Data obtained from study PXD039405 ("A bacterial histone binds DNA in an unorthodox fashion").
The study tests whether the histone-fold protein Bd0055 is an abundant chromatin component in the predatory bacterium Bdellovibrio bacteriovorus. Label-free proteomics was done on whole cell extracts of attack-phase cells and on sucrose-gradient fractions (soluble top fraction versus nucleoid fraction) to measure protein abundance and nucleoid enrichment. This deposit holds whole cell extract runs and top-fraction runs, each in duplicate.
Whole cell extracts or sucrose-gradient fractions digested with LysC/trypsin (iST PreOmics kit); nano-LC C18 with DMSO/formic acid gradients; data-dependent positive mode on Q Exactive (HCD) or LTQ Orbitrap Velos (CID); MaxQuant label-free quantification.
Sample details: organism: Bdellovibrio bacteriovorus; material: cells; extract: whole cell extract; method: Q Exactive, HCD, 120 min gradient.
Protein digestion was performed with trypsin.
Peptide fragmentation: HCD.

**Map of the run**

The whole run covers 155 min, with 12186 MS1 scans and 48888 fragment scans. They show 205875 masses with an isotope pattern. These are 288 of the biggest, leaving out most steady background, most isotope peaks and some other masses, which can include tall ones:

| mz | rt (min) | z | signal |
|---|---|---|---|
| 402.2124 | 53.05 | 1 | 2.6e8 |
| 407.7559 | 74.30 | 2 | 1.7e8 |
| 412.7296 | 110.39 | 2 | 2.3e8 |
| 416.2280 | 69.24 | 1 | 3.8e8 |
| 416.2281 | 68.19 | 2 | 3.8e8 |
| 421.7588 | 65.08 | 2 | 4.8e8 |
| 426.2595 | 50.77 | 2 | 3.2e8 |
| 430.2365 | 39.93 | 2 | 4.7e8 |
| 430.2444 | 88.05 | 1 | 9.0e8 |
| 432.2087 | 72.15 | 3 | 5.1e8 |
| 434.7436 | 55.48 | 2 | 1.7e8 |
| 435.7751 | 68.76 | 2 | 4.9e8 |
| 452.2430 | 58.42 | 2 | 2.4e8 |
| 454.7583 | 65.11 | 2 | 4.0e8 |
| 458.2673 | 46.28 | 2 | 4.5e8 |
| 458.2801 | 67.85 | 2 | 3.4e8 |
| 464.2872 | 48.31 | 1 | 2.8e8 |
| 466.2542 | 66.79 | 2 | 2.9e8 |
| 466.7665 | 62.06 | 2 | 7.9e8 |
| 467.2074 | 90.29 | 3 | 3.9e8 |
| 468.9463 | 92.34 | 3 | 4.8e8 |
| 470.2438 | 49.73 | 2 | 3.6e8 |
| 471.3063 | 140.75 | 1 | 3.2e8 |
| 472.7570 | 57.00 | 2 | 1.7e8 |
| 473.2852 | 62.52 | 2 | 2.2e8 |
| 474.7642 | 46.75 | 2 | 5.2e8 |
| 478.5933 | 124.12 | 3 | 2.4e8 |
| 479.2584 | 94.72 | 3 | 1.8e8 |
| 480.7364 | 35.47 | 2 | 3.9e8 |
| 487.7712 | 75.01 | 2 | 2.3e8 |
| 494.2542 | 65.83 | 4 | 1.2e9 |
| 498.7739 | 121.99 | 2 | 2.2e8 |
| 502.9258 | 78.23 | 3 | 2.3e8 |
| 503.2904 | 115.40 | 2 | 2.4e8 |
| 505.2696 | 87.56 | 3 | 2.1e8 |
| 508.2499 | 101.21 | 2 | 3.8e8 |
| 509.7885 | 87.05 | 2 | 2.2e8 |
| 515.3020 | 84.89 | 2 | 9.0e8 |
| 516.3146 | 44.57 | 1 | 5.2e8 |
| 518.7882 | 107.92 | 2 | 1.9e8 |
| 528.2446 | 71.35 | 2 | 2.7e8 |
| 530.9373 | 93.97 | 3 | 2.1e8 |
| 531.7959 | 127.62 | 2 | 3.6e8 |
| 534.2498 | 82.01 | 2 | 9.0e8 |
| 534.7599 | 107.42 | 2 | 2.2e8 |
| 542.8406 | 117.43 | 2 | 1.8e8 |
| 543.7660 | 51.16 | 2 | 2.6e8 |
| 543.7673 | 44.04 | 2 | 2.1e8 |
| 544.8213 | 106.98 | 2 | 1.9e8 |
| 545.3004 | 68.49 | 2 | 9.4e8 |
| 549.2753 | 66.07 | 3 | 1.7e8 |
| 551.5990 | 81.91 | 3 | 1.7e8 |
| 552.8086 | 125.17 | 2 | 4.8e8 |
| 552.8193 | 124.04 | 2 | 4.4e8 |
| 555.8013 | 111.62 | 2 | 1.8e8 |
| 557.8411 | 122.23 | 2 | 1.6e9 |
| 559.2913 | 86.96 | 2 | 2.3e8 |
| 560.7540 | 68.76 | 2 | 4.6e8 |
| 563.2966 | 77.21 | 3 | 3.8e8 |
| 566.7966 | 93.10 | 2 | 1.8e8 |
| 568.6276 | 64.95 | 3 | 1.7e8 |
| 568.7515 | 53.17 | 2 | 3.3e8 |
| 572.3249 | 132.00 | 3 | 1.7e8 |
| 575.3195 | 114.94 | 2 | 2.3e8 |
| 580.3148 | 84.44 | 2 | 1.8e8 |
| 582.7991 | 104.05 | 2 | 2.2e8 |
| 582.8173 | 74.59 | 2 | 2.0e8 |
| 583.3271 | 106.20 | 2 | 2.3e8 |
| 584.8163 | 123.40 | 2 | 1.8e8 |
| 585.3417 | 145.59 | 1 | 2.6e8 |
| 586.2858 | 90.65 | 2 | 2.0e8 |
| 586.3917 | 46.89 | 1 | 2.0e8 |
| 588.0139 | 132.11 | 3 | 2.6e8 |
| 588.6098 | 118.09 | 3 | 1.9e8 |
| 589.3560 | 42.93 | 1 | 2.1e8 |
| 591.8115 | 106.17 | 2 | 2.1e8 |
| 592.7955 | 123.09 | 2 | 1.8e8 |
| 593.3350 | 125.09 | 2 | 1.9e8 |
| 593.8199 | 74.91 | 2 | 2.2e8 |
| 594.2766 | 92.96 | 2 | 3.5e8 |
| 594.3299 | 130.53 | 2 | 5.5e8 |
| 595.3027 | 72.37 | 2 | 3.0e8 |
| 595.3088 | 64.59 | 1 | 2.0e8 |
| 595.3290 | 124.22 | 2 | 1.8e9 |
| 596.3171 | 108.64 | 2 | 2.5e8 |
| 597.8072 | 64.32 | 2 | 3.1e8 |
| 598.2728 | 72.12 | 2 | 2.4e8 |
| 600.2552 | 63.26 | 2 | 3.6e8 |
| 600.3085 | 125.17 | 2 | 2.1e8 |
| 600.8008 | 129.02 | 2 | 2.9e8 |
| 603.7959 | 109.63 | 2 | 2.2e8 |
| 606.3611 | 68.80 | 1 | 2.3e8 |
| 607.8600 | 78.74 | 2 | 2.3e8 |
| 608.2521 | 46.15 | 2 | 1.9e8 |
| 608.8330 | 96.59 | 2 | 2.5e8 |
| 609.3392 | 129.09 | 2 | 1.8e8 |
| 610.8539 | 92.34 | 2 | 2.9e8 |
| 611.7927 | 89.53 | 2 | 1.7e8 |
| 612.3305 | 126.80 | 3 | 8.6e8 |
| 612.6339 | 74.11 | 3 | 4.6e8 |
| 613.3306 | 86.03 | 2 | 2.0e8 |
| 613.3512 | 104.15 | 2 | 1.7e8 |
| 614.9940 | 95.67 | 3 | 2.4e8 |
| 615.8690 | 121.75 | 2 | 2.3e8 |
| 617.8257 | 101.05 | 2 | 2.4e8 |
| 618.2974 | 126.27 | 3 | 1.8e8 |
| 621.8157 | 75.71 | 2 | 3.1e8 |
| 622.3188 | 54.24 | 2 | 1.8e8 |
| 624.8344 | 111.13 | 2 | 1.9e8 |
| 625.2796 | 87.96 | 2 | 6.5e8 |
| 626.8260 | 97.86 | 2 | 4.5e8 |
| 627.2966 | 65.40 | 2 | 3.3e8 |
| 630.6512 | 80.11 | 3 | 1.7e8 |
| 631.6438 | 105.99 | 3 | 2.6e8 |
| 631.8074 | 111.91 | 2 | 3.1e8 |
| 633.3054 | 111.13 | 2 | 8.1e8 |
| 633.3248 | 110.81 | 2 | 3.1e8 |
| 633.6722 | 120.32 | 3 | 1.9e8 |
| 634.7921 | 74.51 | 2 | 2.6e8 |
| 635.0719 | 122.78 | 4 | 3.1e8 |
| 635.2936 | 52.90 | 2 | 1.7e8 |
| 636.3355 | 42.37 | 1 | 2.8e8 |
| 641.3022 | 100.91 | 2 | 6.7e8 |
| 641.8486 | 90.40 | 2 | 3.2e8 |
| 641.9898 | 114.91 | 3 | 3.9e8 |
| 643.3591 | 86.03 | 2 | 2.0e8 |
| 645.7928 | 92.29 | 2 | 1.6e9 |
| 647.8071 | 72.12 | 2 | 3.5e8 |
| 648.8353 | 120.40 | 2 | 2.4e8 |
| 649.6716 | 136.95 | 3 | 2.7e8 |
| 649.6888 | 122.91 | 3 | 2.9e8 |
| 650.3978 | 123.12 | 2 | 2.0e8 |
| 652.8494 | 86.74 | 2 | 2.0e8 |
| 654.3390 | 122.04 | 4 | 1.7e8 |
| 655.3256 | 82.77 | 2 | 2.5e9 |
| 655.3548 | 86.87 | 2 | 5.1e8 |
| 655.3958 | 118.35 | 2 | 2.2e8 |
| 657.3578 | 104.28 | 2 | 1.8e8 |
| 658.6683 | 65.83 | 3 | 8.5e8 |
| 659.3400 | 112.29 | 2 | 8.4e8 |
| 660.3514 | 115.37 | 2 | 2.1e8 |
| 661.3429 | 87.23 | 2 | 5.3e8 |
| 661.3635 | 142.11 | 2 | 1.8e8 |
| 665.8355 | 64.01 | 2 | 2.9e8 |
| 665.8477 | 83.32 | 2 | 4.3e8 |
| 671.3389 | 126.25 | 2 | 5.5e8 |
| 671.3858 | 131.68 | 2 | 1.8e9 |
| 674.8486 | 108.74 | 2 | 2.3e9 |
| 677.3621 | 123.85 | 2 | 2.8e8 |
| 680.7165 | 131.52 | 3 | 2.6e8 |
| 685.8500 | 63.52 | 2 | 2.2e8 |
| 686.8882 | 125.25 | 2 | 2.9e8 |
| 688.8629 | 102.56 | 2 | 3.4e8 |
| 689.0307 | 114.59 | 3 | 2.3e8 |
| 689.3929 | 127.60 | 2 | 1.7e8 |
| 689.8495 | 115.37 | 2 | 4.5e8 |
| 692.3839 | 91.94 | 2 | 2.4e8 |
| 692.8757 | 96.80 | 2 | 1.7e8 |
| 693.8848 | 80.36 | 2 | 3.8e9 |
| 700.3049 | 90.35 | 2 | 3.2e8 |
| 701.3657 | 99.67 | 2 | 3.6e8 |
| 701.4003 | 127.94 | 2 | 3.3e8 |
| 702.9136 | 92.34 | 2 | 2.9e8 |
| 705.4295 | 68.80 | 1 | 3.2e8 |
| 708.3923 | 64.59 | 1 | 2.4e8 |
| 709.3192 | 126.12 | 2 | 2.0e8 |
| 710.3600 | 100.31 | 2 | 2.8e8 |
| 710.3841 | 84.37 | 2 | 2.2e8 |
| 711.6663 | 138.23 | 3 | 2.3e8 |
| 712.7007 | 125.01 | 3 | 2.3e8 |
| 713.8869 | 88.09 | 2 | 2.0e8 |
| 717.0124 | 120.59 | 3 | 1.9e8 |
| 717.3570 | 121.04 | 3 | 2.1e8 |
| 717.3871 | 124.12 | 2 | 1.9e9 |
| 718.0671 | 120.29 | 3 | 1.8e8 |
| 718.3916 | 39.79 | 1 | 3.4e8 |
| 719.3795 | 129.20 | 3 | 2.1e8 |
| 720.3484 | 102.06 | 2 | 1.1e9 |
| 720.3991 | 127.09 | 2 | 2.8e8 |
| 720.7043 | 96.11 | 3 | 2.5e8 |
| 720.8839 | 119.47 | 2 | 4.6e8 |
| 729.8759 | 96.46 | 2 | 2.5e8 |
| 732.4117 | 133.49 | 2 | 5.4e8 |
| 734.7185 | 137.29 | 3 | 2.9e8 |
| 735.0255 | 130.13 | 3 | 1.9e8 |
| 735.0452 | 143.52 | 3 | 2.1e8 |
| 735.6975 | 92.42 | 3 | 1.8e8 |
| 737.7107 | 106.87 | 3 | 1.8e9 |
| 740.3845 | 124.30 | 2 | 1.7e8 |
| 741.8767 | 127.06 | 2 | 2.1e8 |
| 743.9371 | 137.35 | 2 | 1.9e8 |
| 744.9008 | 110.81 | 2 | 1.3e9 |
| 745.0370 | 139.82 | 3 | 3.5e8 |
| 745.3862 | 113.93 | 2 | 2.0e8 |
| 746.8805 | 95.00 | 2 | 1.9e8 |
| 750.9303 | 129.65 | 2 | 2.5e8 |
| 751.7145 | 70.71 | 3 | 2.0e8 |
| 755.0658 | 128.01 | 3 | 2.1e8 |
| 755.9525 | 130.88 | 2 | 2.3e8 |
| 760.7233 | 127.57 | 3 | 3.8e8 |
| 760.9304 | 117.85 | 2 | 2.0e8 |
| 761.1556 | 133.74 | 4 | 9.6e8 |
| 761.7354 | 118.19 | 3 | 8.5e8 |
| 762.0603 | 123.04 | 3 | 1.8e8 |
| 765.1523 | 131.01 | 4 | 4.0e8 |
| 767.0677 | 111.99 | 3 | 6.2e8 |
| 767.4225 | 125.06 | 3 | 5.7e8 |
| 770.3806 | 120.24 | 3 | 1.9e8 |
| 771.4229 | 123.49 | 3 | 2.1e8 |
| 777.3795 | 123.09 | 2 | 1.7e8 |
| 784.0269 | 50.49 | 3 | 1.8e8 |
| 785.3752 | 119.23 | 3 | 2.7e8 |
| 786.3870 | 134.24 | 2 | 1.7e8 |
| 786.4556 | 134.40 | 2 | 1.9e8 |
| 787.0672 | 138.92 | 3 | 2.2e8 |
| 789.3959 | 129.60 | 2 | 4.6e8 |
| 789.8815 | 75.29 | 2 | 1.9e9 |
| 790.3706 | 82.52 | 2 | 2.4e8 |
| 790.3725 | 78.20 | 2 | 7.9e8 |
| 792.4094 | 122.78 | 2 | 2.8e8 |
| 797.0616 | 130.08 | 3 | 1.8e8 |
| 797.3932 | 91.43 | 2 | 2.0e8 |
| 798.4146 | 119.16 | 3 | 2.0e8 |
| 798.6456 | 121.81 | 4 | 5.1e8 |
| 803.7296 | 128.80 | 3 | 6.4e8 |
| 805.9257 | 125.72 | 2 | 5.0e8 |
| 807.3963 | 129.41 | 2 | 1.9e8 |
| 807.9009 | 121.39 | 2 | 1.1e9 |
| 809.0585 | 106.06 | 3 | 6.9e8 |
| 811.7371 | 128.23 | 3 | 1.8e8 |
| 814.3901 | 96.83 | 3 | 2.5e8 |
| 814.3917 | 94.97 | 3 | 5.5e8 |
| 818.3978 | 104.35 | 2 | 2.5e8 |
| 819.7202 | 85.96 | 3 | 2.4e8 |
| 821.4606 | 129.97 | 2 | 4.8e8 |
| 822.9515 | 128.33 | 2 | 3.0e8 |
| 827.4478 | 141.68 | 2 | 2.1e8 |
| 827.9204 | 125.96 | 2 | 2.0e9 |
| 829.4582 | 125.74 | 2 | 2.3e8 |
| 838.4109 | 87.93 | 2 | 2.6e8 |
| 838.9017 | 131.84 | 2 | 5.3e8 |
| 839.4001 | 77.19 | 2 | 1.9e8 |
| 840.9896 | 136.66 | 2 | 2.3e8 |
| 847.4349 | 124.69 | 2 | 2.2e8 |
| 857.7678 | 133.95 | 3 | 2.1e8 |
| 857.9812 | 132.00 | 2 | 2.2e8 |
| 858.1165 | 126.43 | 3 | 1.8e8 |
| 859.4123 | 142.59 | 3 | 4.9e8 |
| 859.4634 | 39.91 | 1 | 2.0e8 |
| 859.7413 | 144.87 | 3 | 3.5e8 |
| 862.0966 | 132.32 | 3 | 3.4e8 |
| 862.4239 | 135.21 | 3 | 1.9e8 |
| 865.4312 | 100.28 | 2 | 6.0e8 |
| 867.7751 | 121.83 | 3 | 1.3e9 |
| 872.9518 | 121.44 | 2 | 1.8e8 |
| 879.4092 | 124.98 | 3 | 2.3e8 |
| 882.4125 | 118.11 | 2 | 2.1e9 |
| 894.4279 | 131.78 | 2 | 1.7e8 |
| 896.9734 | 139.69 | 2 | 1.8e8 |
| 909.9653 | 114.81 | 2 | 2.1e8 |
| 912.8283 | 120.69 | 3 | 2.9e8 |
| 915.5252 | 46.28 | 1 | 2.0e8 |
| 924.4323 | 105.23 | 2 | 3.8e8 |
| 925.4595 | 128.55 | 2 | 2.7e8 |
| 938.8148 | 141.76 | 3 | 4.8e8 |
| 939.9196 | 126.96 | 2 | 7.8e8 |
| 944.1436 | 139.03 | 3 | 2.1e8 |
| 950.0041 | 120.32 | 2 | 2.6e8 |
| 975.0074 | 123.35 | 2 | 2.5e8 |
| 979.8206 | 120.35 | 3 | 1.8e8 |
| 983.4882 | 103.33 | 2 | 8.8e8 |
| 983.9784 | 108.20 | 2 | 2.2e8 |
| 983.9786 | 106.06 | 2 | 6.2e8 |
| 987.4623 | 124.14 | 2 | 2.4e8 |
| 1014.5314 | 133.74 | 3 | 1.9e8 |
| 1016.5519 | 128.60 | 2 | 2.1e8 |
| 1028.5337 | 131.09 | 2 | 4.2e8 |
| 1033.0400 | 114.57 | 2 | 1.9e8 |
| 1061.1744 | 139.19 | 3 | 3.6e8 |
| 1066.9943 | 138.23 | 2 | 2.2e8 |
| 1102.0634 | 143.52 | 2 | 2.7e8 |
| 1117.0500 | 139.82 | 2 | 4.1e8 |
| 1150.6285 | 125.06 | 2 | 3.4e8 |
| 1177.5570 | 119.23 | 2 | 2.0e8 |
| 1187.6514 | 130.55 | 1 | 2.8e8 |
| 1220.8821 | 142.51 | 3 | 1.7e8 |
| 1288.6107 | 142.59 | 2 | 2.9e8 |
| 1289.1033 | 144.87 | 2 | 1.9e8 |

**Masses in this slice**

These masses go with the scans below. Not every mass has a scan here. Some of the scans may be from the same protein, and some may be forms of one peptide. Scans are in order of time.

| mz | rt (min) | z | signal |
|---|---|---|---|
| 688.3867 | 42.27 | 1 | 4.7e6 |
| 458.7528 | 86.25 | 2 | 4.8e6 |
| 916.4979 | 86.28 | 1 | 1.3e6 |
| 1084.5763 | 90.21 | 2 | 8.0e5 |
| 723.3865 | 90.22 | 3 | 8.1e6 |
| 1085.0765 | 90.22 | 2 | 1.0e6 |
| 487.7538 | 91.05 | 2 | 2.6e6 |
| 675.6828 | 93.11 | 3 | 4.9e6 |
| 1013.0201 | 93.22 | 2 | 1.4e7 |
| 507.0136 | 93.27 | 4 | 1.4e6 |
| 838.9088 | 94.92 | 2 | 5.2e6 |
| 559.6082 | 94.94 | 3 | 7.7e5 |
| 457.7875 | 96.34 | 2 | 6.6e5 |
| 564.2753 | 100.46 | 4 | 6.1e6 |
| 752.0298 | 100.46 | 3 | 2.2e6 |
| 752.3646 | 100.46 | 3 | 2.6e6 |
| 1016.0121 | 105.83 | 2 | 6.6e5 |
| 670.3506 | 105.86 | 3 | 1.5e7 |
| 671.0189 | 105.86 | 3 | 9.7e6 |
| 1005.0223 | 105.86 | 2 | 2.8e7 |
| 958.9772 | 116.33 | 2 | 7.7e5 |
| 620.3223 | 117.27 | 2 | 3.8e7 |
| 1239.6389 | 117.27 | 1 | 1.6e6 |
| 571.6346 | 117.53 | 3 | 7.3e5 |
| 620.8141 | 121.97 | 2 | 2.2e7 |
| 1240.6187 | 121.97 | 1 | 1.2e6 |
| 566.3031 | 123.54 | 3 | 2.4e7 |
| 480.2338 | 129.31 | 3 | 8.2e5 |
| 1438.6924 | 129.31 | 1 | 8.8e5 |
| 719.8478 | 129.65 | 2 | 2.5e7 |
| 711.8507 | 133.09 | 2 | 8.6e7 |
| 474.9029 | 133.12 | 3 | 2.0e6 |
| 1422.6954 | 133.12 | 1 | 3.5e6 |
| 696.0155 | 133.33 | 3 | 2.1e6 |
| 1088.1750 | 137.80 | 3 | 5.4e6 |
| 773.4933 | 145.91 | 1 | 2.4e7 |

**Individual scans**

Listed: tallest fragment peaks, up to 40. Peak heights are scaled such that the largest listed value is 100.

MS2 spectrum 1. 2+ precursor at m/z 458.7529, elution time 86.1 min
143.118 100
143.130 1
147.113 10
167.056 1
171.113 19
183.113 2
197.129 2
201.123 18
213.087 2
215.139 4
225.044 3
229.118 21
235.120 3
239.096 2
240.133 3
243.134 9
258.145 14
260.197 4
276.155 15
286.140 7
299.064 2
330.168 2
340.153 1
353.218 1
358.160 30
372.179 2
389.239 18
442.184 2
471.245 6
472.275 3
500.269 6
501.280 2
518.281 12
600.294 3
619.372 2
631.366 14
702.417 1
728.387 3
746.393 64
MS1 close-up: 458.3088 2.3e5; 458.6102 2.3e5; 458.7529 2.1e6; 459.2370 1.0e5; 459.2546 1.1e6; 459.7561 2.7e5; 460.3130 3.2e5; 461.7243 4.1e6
Proposed peptide: GIDLELEK
ID confidence: very high, 99%
Source protein: ABC transporter, ATP-binding protein (lolD2, Q6MIJ0)
Ion assignments:
143.12: a2
746.39: y6
358.16: int(DLE)
229.12: int(ID)
171.11: b2
389.24: y3
201.12: int(ID-CO)
276.16: y2
631.37: y5
258.15: a3
518.28: y4
147.11: y1
243.13: int(LE)
286.14: b3
500.27: y4-H2O
471.25: int(IDLE)
215.14: int(LE-CO)
728.39: y6-H2O
372.18: int(ELE)
340.15: int(DLE-H2O)

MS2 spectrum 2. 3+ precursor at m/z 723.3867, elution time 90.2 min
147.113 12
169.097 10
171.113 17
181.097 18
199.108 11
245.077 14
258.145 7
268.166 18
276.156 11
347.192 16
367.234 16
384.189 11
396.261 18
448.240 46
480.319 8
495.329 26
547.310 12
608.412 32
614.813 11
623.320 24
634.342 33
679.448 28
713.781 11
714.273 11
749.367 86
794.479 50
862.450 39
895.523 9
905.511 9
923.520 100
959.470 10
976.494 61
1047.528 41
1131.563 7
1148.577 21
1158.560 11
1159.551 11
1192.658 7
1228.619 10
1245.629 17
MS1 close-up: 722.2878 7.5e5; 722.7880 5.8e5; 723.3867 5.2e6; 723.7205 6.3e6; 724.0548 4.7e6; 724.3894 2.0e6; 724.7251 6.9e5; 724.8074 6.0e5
Proposed peptide: KPAVVLADEPTANLDSVTAEK
ID confidence: very high, 99%
Source protein: ABC transporter, ATP-binding protein (lolD2, Q6MIJ0)
Ion assignments:
923.52: b9
749.37: y7
976.49: y9
794.48: b8
448.24: y4
1047.53: y10
862.45: y8
634.34: y6
608.41: b6
679.45: b7
495.33: b5
623.32: y12 2+
1148.58: y11
396.26: b4
181.10: int(PT-H2O)
268.17: int(PAV)
1245.63: y12
171.11: int(AV)
347.19: y3
367.23: int(PAVV)
245.08: int(DE)
147.11: y1
547.31: y5
276.16: y2
384.19: int(PTAN)
199.11: int(PT)
614.81: y12-NH3 2+
959.47: y9-NH3
1228.62: y12-NH3
169.10: int(PA)
895.52: a9
905.51: b9-H2O
480.32: int(PAVVL)
1131.56: y11-NH3
258.15: y2-H2O
1192.66: b12

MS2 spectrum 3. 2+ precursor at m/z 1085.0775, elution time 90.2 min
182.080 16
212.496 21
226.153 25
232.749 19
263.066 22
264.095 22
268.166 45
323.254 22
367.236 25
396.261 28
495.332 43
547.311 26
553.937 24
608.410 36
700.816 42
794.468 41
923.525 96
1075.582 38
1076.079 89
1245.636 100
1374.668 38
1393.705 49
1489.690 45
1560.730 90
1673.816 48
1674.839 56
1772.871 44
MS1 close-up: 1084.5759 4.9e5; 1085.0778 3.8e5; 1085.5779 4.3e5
Proposed peptide: KPAVVLADEPTANLDSVTAEK as its M+1 isotope
ID confidence: high, 90%
Source protein: ABC transporter, ATP-binding protein (lolD2, Q6MIJ0)
Ion assignments:
1245.64: y12
923.53: b9
1560.73: y15
1076.08: precursor-NH3 2+
1673.82: y16
268.17: int(PAV)
1489.69: y14
1772.87: y17
495.33: b5
794.47: b8
1075.58: precursor-H2O 2+
1374.67: y13
608.41: b6
396.26: b4
547.31: y5
226.15: b2

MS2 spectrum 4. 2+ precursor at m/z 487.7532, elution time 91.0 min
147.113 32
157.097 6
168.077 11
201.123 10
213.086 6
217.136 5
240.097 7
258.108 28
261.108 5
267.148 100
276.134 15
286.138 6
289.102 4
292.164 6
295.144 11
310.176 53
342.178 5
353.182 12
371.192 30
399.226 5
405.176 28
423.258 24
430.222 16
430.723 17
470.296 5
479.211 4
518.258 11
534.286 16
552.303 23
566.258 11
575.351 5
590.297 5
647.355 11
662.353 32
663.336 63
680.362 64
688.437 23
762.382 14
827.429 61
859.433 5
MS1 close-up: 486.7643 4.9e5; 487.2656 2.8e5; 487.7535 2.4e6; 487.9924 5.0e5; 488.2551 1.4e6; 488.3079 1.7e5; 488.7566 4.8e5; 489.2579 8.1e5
Proposed peptide: FFQELYK
ID confidence: very high, 99%
Source protein: NADPH-dependent 7-cyano-7-deazaguanine reductase (queF, Q6MRJ2)
Ion assignments:
267.15: a2
680.36: y5
663.34: y5-NH3
827.43: y6
310.18: y2
147.11: y1
662.35: y5-H2O
371.19: int(QEL)
258.11: int(QE)
405.18: int(FQE)
423.26: y3
552.30: y4
534.29: y4-H2O
276.13: int(FQ)
353.18: int(QEL-H2O)
518.26: int(FQEL)
295.14: b2
240.10: int(QE-H2O)
292.16: y2-H2O

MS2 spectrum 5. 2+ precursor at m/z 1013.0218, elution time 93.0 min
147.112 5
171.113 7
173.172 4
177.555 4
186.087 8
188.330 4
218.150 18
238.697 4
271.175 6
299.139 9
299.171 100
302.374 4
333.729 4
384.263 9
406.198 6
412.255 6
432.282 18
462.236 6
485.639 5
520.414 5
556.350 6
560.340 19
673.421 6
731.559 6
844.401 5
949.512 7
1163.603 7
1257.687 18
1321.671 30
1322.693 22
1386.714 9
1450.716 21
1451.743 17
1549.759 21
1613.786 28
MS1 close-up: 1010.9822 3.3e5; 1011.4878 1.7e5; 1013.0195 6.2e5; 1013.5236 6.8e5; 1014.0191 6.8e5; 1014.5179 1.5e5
Proposed peptide: IGQIYEGTTNM(ox)QLQTIAK
ID confidence: very high, 99%
Source protein: Short/branched chain specific acyl-CoA dehydrogenase, mitochondrial (Bd1973, Q6MLN4)
Ion assignments:
299.17: b3
1321.67: y12
1613.79: y14
1450.72: y13
560.34: y5
432.28: y4
218.15: y2
1386.71: y13-CH4SO
384.26: a4
186.09: int(GQ)
1163.60: y10
171.11: b2
406.20: int(IYE)
412.26: b4
673.42: y6
271.18: a3
462.24: int(GQIY)
147.11: y1

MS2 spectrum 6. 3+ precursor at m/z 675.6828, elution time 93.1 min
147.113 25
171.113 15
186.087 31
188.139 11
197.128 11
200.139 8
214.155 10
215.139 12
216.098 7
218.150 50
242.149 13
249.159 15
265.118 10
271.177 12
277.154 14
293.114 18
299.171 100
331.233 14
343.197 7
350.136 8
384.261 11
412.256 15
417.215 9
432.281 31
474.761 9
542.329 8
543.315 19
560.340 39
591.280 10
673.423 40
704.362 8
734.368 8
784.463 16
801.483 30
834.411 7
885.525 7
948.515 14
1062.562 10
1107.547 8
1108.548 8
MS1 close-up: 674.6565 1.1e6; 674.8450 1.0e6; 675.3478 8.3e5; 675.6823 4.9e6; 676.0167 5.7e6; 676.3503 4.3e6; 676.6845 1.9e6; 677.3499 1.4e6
The same neutral mass as scan 5, at another charge and at about the same time. Shared peaks include that scan's b2, b3, b4, y1, y2, y4, y5 and y6.
Proposed peptide: IGQIYEGTTNM(ox)QLQTIAK
ID confidence: very high, 99%
Source protein: Short/branched chain specific acyl-CoA dehydrogenase, mitochondrial (Bd1973, Q6MLN4)
Ion assignments:
299.17: b3
218.15: y2
673.42: y6
560.34: y5
186.09: int(GQ)
432.28: y4
801.48: y7
147.11: y1
543.32: y5-NH3
293.11: int(YE)
784.46: y7-NH3
249.16: int(IY-CO)
412.26: b4
171.11: b2
331.23: y3
277.15: int(IY)
948.52: y8
242.15: int(QI)
271.18: a3
215.14: int(TI)
197.13: int(TI-H2O)
384.26: a4
265.12: int(YE-CO)
214.16: int(QI-CO)
1062.56: y9
474.76: y8 2+
542.33: y5-H2O
704.36: b6
200.14: y2-H2O
350.14: int(YEG)
216.10: int(TN)
343.20: int(LQT)

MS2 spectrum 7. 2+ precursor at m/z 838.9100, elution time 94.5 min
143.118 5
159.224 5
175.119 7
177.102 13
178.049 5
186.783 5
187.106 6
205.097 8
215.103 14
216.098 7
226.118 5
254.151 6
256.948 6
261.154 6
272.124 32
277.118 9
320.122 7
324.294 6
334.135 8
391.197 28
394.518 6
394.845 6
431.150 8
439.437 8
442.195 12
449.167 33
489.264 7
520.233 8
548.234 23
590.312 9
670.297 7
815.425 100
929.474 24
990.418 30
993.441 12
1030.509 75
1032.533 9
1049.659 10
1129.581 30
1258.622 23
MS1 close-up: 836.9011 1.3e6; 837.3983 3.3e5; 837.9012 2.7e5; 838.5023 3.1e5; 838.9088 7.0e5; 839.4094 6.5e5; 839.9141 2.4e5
Proposed peptide: VDGFEVTNPQTDLNK
ID confidence: very high, 99%
Source protein: Similar to amino acid ABC transporter, ATP-binding protein (glnQ, Q6MPM5)
Ion assignments:
815.43: y7
1030.51: y9
449.17: int(DGFE)
272.12: b3
1129.58: y10
929.47: y8
1258.62: y11
548.23: b5
215.10: b2
177.10: int(GF-CO)
442.20: int(PQTD)
277.12: int(FE)
590.31: y5
205.10: int(GF)
216.10: int(TN)
320.12: int(DGF)
489.26: y4
187.11: a2
261.15: y2
226.12: int(PQ)

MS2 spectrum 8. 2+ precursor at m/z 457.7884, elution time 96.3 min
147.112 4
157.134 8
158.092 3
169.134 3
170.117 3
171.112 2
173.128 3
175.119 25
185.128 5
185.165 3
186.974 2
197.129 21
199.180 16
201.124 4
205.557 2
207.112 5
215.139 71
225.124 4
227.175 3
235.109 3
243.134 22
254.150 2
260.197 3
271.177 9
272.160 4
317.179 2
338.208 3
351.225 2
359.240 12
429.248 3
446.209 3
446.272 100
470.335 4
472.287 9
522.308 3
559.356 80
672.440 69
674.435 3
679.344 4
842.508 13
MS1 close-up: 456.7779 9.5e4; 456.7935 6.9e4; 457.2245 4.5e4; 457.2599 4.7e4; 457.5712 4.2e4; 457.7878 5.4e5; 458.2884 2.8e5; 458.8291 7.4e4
Proposed peptide: EIIISALR
ID confidence: very high, 99%
Source protein: CDP-diacylglycerol--glycerol-3-phosphate 3-phosphatidyltransferase (pgsA, P0ABG0, Escherichia coli)
Ion assignments:
446.27: y4
559.36: y5
215.14: a2
672.44: y6
175.12: y1
243.13: b2
199.18: int(II-CO)
359.24: y3
271.18: y2-NH3
157.13: int(AL-CO)
185.13: int(AL)
272.16: int(ISA)
225.12: b2-H2O
201.12: int(IS)
429.25: y4-NH3
173.13: int(IS-CO)
158.09: y1-NH3
227.18: int(II)
338.21: b3-H2O
254.15: int(ISA-H2O)

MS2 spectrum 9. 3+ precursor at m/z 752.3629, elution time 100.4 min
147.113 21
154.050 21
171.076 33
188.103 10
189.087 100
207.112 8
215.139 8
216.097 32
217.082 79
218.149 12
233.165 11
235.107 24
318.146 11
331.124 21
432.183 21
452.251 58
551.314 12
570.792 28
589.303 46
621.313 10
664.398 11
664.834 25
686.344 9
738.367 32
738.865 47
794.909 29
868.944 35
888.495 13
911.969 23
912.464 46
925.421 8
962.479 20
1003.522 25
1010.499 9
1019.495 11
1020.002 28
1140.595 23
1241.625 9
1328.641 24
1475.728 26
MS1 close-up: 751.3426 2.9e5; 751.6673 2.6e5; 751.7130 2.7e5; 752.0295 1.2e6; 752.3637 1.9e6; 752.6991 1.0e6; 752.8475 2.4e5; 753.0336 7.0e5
Proposed peptide: SENTSFIFSTHDSHLVSFAK as its M+1 isotope
ID confidence: very high, 98%
Source protein: ABC transporter, ATP-binding protein (lolD2, Q6MIJ0)
Ion assignments:
189.09: a2
217.08: b2
452.25: y4
738.87: y13 2+ M+1
912.46: y16 2+ M+1
738.37: y13 2+
216.10: int(NT)
794.91: y14 2+
570.79: y10 2+
1020.00: y18 2+ M+1
1475.73: y13
664.83: y12 2+
1003.52: y9
1328.64: y12
235.11: int(SF)
911.97: y16 2+
147.11: y1
331.12: b3
962.48: y17 2+
888.50: y8
551.31: y5
218.15: y2
664.40: y6
1019.50: y18 2+
621.31: y11 2+
188.10: int(NT-CO)
1241.63: y11
1010.50: y18-H2O 2+
207.11: int(SF-CO)

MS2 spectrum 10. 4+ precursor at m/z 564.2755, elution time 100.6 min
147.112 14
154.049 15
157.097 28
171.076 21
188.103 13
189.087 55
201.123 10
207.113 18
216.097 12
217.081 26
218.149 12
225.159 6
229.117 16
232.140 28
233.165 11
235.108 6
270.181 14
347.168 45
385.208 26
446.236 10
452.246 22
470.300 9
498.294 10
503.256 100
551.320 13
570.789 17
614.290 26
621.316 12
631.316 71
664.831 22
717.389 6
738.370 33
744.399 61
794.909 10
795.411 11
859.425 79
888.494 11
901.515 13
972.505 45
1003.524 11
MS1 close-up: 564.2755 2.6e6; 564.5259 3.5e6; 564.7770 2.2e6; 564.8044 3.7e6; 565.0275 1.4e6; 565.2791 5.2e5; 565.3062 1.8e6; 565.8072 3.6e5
Proposed peptide: SENTSFIFSTHDSHLVSFAK
ID confidence: very high, 99%
Source protein: ABC transporter, ATP-binding protein (lolD2, Q6MIJ0)
Ion assignments:
859.43: y15-H2O 2+
189.09: a2
738.37: y13 2+
217.08: b2
452.25: y4
664.83: y12 2+
570.79: y10 2+
147.11: y1
551.32: y5
218.15: y2
621.32: y11 2+
795.41: y14 2+ M+1
1003.52: y9
888.49: y8
794.91: y14 2+
201.12: y2-NH3

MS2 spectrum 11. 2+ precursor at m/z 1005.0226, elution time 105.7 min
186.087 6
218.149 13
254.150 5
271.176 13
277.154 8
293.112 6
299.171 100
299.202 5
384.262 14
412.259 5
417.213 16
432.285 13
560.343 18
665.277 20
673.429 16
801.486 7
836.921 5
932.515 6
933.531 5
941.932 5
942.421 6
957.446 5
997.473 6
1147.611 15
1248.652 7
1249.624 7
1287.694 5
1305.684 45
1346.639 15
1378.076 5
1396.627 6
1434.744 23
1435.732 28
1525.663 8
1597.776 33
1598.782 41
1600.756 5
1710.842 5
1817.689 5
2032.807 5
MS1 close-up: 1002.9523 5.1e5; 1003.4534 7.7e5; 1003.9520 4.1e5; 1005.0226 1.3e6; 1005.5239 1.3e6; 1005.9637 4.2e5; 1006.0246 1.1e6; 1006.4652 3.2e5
Against scan 6, the neutral mass is about 16.00 Da lighter. Shared peaks include scan 6's b3, b4, y2, y4, y5, y6 and y7. Shifted by that mass: that scan's y8 to 932.52.
Proposed peptide: IGQIYEGTTNMQLQTIAK
ID confidence: very high, 99%
Source protein: Short/branched chain specific acyl-CoA dehydrogenase, mitochondrial (Bd1973, Q6MLN4)
Ion assignments:
299.17: b3
1305.68: y12
1598.78: y14 M+1
1597.78: y14
1434.74: y13
560.34: y5
673.43: y6
1147.61: y10
384.26: a4
271.18: a3
218.15: y2
432.29: y4
277.15: int(IY)
1248.65: y11
801.49: y7
186.09: int(GQ)
932.52: y8
293.11: int(YE)
1287.69: y12-H2O
412.26: b4
1710.84: y15

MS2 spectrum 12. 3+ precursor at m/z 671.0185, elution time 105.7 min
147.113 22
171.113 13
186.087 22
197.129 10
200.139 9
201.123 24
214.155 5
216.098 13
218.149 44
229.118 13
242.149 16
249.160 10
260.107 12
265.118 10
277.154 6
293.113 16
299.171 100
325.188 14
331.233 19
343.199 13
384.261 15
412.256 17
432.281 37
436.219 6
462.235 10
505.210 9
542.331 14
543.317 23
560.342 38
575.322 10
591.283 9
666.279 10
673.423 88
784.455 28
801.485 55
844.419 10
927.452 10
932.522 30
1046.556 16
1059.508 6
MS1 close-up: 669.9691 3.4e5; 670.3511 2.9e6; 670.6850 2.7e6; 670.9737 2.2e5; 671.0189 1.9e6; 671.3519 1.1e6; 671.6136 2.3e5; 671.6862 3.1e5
Proposed peptide: IGQIYEGTTNMQLQTIAK as its M+2 isotope
ID confidence: very high, 99%
Source protein: Short/branched chain specific acyl-CoA dehydrogenase, mitochondrial (Bd1973, Q6MLN4)
Ion assignments:
299.17: b3
673.42: y6
801.49: y7
218.15: y2
560.34: y5
432.28: y4
932.52: y8
784.46: y7-NH3
201.12: y2-NH3
543.32: y5-NH3
147.11: y1
186.09: int(GQ)
331.23: y3
412.26: b4
1046.56: y9
293.11: int(YE)
242.15: int(QI)
384.26: a4
542.33: y5-H2O
325.19: int(LQT-H2O)
171.11: b2
216.10: int(TN)
343.20: int(LQT)
260.11: int(MQ)
265.12: int(YE-CO)
249.16: int(IY-CO)
462.24: int(GQIY)
575.32: b5
844.42: b8-H2O
200.14: y2-H2O
1059.51: b10-H2O
277.15: int(IY)
214.16: int(QI-CO)

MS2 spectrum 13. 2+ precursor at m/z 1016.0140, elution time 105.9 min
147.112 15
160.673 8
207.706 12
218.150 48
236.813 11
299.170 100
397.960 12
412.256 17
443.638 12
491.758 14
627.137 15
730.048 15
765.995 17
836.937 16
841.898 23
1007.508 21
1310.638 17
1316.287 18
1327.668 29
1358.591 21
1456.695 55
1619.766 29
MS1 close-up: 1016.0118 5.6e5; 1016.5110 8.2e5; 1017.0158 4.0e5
Proposed peptide: IGQIYEGTTNMQLQTIAK, carrying a sodium ion in place of a proton (+21.982 Da) at an undetermined site
ID confidence: low, 40%
Alternatives: something unlisted (low, 60%)
Source protein: Short/branched chain specific acyl-CoA dehydrogenase, mitochondrial (Bd1973, Q6MLN4), if the peptide is right
Ion assignments:
299.17: b3
1456.70: y13
218.15: y2
1619.77: y14
1358.59: b12
1007.51: precursor-NH3 2+
412.26: b4
147.11: y1

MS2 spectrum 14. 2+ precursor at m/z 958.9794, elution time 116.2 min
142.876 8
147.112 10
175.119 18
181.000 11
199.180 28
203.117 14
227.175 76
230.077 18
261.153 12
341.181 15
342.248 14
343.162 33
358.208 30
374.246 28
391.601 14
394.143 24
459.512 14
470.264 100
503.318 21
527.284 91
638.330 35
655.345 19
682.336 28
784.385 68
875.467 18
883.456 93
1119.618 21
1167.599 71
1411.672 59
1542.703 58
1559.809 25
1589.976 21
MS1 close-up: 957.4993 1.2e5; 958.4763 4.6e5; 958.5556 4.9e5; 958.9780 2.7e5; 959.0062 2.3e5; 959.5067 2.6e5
Proposed peptide: ILFMDEGQVVEQGPPEK as its M+1 isotope
ID confidence: very high, 99%
Source protein: Similar to amino acid ABC transporter, ATP-binding protein (glnQ, Q6MPM5)
Ion assignments:
470.26: y4
883.46: y8
527.28: y5
227.18: b2
1167.60: y11
784.39: y7
1411.67: y13
1542.70: y14
374.25: b3
199.18: a2
394.14: int(FMD)
655.35: y6
147.11: y1

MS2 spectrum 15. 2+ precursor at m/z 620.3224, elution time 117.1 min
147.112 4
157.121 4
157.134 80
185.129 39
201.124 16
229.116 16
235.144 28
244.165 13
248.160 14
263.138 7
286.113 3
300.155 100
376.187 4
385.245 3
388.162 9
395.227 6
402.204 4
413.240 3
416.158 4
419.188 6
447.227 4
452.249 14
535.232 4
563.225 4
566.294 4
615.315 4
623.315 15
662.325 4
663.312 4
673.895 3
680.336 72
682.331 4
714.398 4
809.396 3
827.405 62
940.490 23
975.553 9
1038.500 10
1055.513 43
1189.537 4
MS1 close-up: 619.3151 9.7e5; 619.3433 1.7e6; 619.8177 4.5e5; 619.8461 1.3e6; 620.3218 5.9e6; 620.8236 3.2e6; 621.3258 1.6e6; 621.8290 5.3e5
Proposed peptide: AIDLFGGNGFTK
ID confidence: very high, 99%
Source protein: Short/branched chain specific acyl-CoA dehydrogenase, mitochondrial (Bd1973, Q6MLN4)
Ion assignments:
300.16: b3
157.13: a2
680.34: y7
827.41: y8
1055.51: y10
185.13: b2
940.49: y9
229.12: int(ID)
201.12: int(ID-CO)
623.32: y6
452.25: y4
248.16: y2
395.23: y3
663.31: y7-NH3
662.33: y7-H2O
147.11: y1
376.19: int(DLF)
566.29: y5
809.40: y8-H2O
413.24: b4
286.11: int(GGNG)
385.25: a4

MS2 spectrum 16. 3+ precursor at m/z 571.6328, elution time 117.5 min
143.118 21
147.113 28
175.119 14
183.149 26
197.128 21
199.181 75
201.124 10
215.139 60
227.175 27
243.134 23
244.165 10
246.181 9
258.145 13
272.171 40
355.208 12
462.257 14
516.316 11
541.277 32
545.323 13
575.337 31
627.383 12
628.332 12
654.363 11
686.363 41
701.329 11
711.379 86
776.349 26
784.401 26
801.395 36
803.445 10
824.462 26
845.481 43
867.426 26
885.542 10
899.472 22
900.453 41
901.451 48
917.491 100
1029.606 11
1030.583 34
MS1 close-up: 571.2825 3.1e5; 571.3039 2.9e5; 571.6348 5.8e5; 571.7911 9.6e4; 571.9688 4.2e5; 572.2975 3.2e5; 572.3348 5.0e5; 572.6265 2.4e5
Proposed peptide: VAM(ox)ETLDLLGLADHAK
ID confidence: high, 90%
Source protein: ABC transporter, ATP-binding protein (lolD2, Q6MIJ0)
Ion assignments:
711.38: y7
541.28: y5
147.11: y1
824.46: y8
776.35: b7
143.12: a2
355.21: y3
654.36: y6
201.12: y2-NH3

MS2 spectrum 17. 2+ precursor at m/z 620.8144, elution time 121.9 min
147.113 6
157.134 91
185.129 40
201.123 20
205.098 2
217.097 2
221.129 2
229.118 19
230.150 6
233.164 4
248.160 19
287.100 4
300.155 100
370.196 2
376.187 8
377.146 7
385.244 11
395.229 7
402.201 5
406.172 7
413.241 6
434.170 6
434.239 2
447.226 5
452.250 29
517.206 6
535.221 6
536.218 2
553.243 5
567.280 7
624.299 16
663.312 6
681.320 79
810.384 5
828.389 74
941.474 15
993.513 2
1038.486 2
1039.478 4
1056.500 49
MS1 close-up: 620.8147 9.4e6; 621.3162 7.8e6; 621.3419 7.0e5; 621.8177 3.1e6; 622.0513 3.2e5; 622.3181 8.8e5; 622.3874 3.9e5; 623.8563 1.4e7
Against scan 15, this peptide measures about 0.98 Da heavier. Recurring here: that scan's b2, b3, b4, y1, y2, y3 and y4. Moved by the same mass: scan 15's y5 to 567.28, y6 to 624.30, y7 to 681.32, y8 to 828.39, y9 to 941.47.
Proposed peptide: AIDLFGGN(deam)GFTK
ID confidence: very high, 99%
Source protein: Short/branched chain specific acyl-CoA dehydrogenase, mitochondrial (Bd1973, Q6MLN4)
Ion assignments:
300.16: b3
157.13: a2
681.32: y7
828.39: y8
1056.50: y10
185.13: b2
452.25: y4
201.12: int(ID-CO)
248.16: y2
229.12: int(ID)
624.30: y6
941.47: y9
385.24: a4
376.19: int(DLF)
377.15: int(FGGN(deam))
567.28: y5
395.23: y3
230.15: y2-H2O
413.24: b4
663.31: y7-H2O
147.11: y1
810.38: y8-H2O
1039.48: y10-NH3
287.10: int(GGN(deam)G)
1038.49: y10-H2O
205.10: int(FG)
434.24: y4-H2O

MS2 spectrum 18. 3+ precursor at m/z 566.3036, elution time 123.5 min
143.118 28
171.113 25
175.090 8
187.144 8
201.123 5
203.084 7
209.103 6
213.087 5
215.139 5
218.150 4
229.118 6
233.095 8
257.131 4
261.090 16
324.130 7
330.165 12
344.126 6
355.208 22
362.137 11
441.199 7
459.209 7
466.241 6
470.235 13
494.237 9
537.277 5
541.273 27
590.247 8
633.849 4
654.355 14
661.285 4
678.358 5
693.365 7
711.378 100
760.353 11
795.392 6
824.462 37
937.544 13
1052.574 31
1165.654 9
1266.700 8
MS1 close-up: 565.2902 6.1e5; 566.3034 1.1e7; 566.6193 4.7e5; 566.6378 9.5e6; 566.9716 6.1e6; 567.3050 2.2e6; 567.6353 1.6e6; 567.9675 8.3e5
Against scan 16, this peptide measures about 15.99 Da lighter. Recurring here: scan 16's y3, y5, y6, y7 and y8. Moved by the same mass: that scan's b7 to 760.35.
Proposed peptide: VAMETLDLLGLADHAK
ID confidence: very high, 99%
Source protein: ABC transporter, ATP-binding protein (lolD2, Q6MIJ0)
Ion assignments:
711.38: y7
824.46: y8
1052.57: y10
143.12: a2
541.27: y5
171.11: b2
355.21: y3
261.09: int(ME)
654.36: y6
470.24: y4
937.54: y9
330.17: int(TLD)
760.35: b7
362.14: int(MET)
1165.65: y11
1266.70: y12
233.10: int(ME-CO)
187.14: int(TL-CO)
175.09: int(AM-CO)
324.13: int(ADH)
203.08: int(AM)
459.21: int(ETLD)
693.37: y7-H2O
344.13: int(MET-H2O)
229.12: int(LD)
209.10: int(HA)
201.12: y2-NH3
215.14: int(TL)
218.15: y2

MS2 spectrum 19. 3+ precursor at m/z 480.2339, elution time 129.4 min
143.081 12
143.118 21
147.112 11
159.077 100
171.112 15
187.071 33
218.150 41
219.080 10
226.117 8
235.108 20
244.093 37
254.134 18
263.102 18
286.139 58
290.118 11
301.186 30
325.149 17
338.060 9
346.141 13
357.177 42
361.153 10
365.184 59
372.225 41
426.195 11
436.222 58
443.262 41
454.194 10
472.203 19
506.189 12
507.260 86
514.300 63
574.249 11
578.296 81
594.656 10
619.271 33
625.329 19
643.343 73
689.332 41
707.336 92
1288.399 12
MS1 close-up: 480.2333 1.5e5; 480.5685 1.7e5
Proposed peptide: DAGLDFIEAAAM(ox)AK
ID confidence: very high, 99%
Source protein: Short/branched chain specific acyl-CoA dehydrogenase, mitochondrial (Bd1973, Q6MLN4)
Ion assignments:
159.08: a2
707.34: y7
507.26: y5
578.30: y6
643.34: y7-CH4SO
514.30: y6-CH4SO
365.18: y3
286.14: int(GLD)
436.22: y4
357.18: b4
218.15: y2
372.23: y4-CH4SO
689.33: y7-H2O
443.26: y5-CH4SO
244.09: b3
619.27: b6
187.07: b2
301.19: y3-CH4SO
143.12: int(GL-CO)
235.11: int(DF-CO)
472.20: b5
254.13: y5 2+
263.10: int(DF)
171.11: int(GL)
143.08: int(AA)
147.11: y1
290.12: int(AAM(ox))
454.19: b5-H2O
219.08: int(AM(ox))
361.15: int(AAAM(ox))

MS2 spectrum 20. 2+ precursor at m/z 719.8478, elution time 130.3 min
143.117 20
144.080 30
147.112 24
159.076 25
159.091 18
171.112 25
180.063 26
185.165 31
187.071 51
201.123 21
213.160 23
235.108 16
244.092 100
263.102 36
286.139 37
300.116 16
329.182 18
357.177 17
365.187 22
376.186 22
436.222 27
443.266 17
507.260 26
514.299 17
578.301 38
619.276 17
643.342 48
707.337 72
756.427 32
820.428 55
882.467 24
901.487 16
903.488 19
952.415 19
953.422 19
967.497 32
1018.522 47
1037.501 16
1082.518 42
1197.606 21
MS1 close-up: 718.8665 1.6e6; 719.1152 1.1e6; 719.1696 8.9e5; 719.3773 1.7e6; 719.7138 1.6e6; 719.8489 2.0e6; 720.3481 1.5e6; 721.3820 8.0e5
The same neutral mass as scan 19, in a different charge state. The peaks in common include scan 19's b4, b6, y1, y3, y4, y5, y6 and y7.
Proposed peptide: DAGLDFIEAAAM(ox)AK
ID confidence: very high, 99%
Source protein: Short/branched chain specific acyl-CoA dehydrogenase, mitochondrial (Bd1973, Q6MLN4)
Ion assignments:
244.09: b3
707.34: y7
820.43: y8
187.07: b2
643.34: y7-CH4SO
1018.52: y10-CH4SO
1082.52: y10
578.30: y6
286.14: int(GLD)
263.10: int(DF)
967.50: y9
756.43: y8-CH4SO
436.22: y4
507.26: y5
171.11: int(GL)
159.08: a2
147.11: y1
365.19: y3
376.19: int(LDF)
201.12: y2-NH3
143.12: int(GL-CO)
903.49: y9-CH4SO
329.18: a4
619.28: b6
357.18: b4
514.30: y6-CH4SO
235.11: int(DF-CO)

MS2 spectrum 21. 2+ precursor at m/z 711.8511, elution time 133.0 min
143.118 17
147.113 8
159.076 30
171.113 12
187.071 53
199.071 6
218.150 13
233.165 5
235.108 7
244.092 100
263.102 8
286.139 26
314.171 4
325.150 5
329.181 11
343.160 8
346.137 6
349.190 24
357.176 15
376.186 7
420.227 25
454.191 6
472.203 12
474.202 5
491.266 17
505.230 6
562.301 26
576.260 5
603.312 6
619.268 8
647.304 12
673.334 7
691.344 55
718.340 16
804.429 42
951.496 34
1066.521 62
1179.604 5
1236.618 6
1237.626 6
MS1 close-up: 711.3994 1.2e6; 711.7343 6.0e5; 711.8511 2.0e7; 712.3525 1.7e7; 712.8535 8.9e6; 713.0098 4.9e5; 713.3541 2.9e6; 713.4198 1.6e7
Relative to scan 19, this peptide measures about 15.99 Da lighter. The peaks in common include scan 19's b2, b3, b4, b5, b6, y1 and y2. Shifted by that mass: that scan's y3 to 349.19, y4 to 420.23, y5 to 491.27, y6 to 562.30, y7 to 691.34.
Proposed peptide: DAGLDFIEAAAMAK
ID confidence: very high, 99%
Source protein: Short/branched chain specific acyl-CoA dehydrogenase, mitochondrial (Bd1973, Q6MLN4)
Ion assignments:
244.09: b3
1066.52: y10
691.34: y7
187.07: b2
804.43: y8
951.50: y9
159.08: a2
286.14: int(GLD)
562.30: y6
420.23: y4
349.19: y3
491.27: y5
143.12: int(GL-CO)
357.18: b4
218.15: y2
171.11: int(GL)
472.20: b5
329.18: a4
343.16: int(EAAA)
263.10: int(DF)
147.11: y1
619.27: b6
673.33: y7-H2O
376.19: int(LDF)
235.11: int(DF-CO)
454.19: b5-H2O
1237.63: y12 M+1
1236.62: y12
505.23: int(DFIE)
1179.60: y11
314.17: int(IEA)

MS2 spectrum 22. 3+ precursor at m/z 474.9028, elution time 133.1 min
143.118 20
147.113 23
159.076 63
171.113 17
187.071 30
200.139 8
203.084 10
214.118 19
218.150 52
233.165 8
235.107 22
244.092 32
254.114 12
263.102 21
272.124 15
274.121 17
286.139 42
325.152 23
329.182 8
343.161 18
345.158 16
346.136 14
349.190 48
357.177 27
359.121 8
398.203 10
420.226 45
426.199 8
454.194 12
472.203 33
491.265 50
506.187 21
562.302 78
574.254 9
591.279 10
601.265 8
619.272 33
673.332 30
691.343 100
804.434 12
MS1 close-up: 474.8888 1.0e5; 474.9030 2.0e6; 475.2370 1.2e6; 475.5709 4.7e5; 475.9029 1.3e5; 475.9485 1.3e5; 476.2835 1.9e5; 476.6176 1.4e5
Same neutral mass as scan 21, at another charge and at about the same time. Recurring here: scan 21's y1, y2, y3, y4, y5, y6, y7 and y8.
Proposed peptide: DAGLDFIEAAAMAK
ID confidence: very high, 99%
Source protein: Short/branched chain specific acyl-CoA dehydrogenase, mitochondrial (Bd1973, Q6MLN4)
Ion assignments:
691.34: y7
562.30: y6
159.08: a2
218.15: y2
491.27: y5
349.19: y3
420.23: y4
286.14: int(GLD)
472.20: b5
619.27: b6
244.09: b3
187.07: b2
673.33: y7-H2O
357.18: b4
147.11: y1
235.11: int(DF-CO)
263.10: int(DF)
143.12: int(GL-CO)
214.12: int(AAA)
343.16: int(EAAA)
274.12: int(AAM)
171.11: int(GL)
345.16: int(AAAM)
272.12: int(EAA)
454.19: b5-H2O
254.11: int(EAA-H2O)
804.43: y8
203.08: int(AM)
591.28: a6
200.14: y2-H2O
329.18: a4
601.27: b6-H2O

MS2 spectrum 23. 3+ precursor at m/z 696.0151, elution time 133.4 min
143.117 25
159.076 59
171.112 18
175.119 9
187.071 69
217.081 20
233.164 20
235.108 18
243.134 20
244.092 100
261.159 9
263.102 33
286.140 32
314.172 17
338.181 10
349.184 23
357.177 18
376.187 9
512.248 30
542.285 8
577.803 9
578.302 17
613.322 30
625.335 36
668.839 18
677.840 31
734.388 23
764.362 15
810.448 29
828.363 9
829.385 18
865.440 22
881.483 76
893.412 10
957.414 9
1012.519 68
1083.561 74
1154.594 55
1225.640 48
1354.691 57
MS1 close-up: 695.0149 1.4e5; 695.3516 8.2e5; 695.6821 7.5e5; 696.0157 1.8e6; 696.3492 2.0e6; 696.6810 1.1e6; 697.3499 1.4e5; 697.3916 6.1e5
Compared with scan 21, this peptide measures about 663.34 Da heavier. Recurring here: scan 21's b2, b3 and b4. Moved by the same mass: that scan's y1 to 810.45 (y6 here), y2 to 881.48 (y7 here), y3 to 1012.52 (y8 here), y4 to 1083.56 (y9 here), y5 to 1154.59 (y10 here).
Proposed peptide: DAGLDFIEAAAMAK(cam)LYSSR
ID confidence: high, 90%
Source protein: Short/branched chain specific acyl-CoA dehydrogenase, mitochondrial (Bd1973, Q6MLN4)
Ion assignments:
244.09: b3
881.48: y7
1083.56: y9
187.07: b2
1012.52: y8
159.08: a2
1354.69: y12
1154.59: y10
1225.64: y11
625.34: y5
263.10: int(DF)
286.14: int(GLD)
677.84: y12 2+
512.25: y4
613.32: y11 2+
810.45: y6
143.12: int(GL-CO)
349.18: y3
734.39: y13 2+
865.44: y15 2+
243.13: int(IE)
233.16: int(FI-CO)
171.11: int(GL)
668.84: y12-H2O 2+
357.18: b4
235.11: int(DF-CO)
314.17: int(IEA)
577.80: y10 2+
376.19: int(LDF)
261.16: int(FI)
175.12: y1
542.29: y9 2+

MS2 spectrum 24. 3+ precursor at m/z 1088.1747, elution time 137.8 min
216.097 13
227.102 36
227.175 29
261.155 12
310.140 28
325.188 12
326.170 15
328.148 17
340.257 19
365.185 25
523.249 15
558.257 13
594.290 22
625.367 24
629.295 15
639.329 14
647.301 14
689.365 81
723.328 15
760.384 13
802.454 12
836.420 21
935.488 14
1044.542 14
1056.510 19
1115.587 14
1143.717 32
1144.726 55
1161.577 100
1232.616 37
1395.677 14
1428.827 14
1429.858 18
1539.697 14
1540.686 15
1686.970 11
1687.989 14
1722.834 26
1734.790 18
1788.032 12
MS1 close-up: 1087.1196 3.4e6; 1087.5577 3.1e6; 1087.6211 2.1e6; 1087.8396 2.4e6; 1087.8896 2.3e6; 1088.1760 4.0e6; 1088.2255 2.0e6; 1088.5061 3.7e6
Proposed peptide: ELADFALGESQTNYPETYAPEVLEAFDNK as its M+1 isotope
ID confidence: high, 85%
Alternatives: something unlisted (very low, 15%)
Source protein: NADPH-dependent 7-cyano-7-deazaguanine reductase (queF, Q6MRJ2)
Ion assignments:
1161.58: y10
1232.62: y11
310.14: int(PET-H2O)
1722.83: y15
594.29: y5
836.42: y7
328.15: int(PET)
629.30: b6-H2O
523.25: y4
326.17: int(PEV)
723.33: y6
647.30: b6
935.49: y8
1395.68: y12
1539.70: b14
760.38: b7
558.26: b5-H2O
261.16: y2

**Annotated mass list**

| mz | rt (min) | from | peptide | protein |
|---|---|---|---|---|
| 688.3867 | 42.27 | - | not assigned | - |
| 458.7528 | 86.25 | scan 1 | GIDLELEK | lolD2 |
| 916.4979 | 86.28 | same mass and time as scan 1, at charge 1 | GIDLELEK | lolD2 |
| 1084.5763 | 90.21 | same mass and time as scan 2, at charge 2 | KPAVVLADEPTANLDSVTAEK | lolD2 |
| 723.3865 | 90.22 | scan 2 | KPAVVLADEPTANLDSVTAEK | lolD2 |
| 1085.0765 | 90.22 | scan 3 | KPAVVLADEPTANLDSVTAEK as its M+1 isotope | lolD2 |
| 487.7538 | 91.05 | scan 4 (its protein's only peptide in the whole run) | FFQELYK | queF (rests on one peptide) |
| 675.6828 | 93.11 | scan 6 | IGQIYEGTTNM(ox)QLQTIAK | Short/branched chain specific acyl-CoA dehydrogenase, mitochondrial (Q6MLN4) |
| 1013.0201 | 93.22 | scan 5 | IGQIYEGTTNM(ox)QLQTIAK | Short/branched chain specific acyl-CoA dehydrogenase, mitochondrial (Q6MLN4) |
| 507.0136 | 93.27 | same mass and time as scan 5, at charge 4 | IGQIYEGTTNM(ox)QLQTIAK | Short/branched chain specific acyl-CoA dehydrogenase, mitochondrial (Q6MLN4) |
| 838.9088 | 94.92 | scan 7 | VDGFEVTNPQTDLNK | glnQ |
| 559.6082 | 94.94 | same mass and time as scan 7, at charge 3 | VDGFEVTNPQTDLNK | glnQ |
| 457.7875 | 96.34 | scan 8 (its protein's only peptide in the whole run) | EIIISALR | pgsA (rests on one peptide) |
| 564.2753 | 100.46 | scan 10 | SENTSFIFSTHDSHLVSFAK | lolD2 |
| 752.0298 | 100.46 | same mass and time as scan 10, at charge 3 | SENTSFIFSTHDSHLVSFAK | lolD2 |
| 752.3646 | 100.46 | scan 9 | SENTSFIFSTHDSHLVSFAK as its M+1 isotope | lolD2 |
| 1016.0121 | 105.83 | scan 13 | IGQIYEGTTNMQLQTIAK plus a sodium ion in place of a proton (+21.982 Da), site not determined (only a guess) | Short/branched chain specific acyl-CoA dehydrogenase, mitochondrial (Q6MLN4), if the peptide is right |
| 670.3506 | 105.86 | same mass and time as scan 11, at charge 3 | IGQIYEGTTNMQLQTIAK | Short/branched chain specific acyl-CoA dehydrogenase, mitochondrial (Q6MLN4) |
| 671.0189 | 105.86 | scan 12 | IGQIYEGTTNMQLQTIAK as its M+2 isotope | Short/branched chain specific acyl-CoA dehydrogenase, mitochondrial (Q6MLN4) |
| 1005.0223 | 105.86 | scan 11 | IGQIYEGTTNMQLQTIAK | Short/branched chain specific acyl-CoA dehydrogenase, mitochondrial (Q6MLN4) |
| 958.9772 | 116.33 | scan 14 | ILFMDEGQVVEQGPPEK as its M+1 isotope | glnQ |
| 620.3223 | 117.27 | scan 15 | AIDLFGGNGFTK | Short/branched chain specific acyl-CoA dehydrogenase, mitochondrial (Q6MLN4) |
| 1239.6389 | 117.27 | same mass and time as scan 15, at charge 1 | AIDLFGGNGFTK | Short/branched chain specific acyl-CoA dehydrogenase, mitochondrial (Q6MLN4) |
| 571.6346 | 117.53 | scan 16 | VAM(ox)ETLDLLGLADHAK | lolD2 |
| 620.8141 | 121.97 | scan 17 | AIDLFGGN(deam)GFTK | Short/branched chain specific acyl-CoA dehydrogenase, mitochondrial (Q6MLN4) |
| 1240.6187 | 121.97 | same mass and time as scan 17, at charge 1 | AIDLFGGN(deam)GFTK | Short/branched chain specific acyl-CoA dehydrogenase, mitochondrial (Q6MLN4) |
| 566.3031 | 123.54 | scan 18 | VAMETLDLLGLADHAK | lolD2 |
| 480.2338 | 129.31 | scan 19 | DAGLDFIEAAAM(ox)AK | Short/branched chain specific acyl-CoA dehydrogenase, mitochondrial (Q6MLN4) |
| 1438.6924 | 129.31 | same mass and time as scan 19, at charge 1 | DAGLDFIEAAAM(ox)AK | Short/branched chain specific acyl-CoA dehydrogenase, mitochondrial (Q6MLN4) |
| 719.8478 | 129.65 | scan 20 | DAGLDFIEAAAM(ox)AK | Short/branched chain specific acyl-CoA dehydrogenase, mitochondrial (Q6MLN4) |
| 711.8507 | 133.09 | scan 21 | DAGLDFIEAAAMAK | Short/branched chain specific acyl-CoA dehydrogenase, mitochondrial (Q6MLN4) |
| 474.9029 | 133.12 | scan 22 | DAGLDFIEAAAMAK | Short/branched chain specific acyl-CoA dehydrogenase, mitochondrial (Q6MLN4) |
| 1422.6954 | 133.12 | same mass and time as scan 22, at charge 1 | DAGLDFIEAAAMAK | Short/branched chain specific acyl-CoA dehydrogenase, mitochondrial (Q6MLN4) |
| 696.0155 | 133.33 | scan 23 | DAGLDFIEAAAMAK(cam)LYSSR | Short/branched chain specific acyl-CoA dehydrogenase, mitochondrial (Q6MLN4) |
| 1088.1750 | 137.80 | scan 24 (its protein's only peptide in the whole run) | ELADFALGESQTNYPETYAPEVLEAFDNK as its M+1 isotope | queF (rests on one peptide) |
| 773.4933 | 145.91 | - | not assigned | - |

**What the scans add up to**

- Scans 1, 2, 3, 9, 10, 16 and 18: 4 peptides of ABC transporter, ATP-binding protein (lolD2, Q6MIJ0). These scans cover residues 26-33, 124-139, 162-182 and 193-212 of its 231 residues.
- Scans 4 and 24: 2 peptides of NADPH-dependent 7-cyano-7-deazaguanine reductase (queF, Q6MRJ2). These scans cover residues 11-39 and 145-151 of its 170 residues.
- Scans 5, 6, 11, 12, 15, 17, 19, 20, 21, 22 and 23: 4 peptides of Short/branched chain specific acyl-CoA dehydrogenase, mitochondrial (Bd1973, Q6MLN4). These scans cover residues 315-333, 342-353 and 366-383 of its 388 residues. Scan 13 may belong here too.
- Scans 7 and 14: 2 peptides of Similar to amino acid ABC transporter, ATP-binding protein (glnQ, Q6MPM5). These scans cover residues 60-74 and 206-222 of its 247 residues.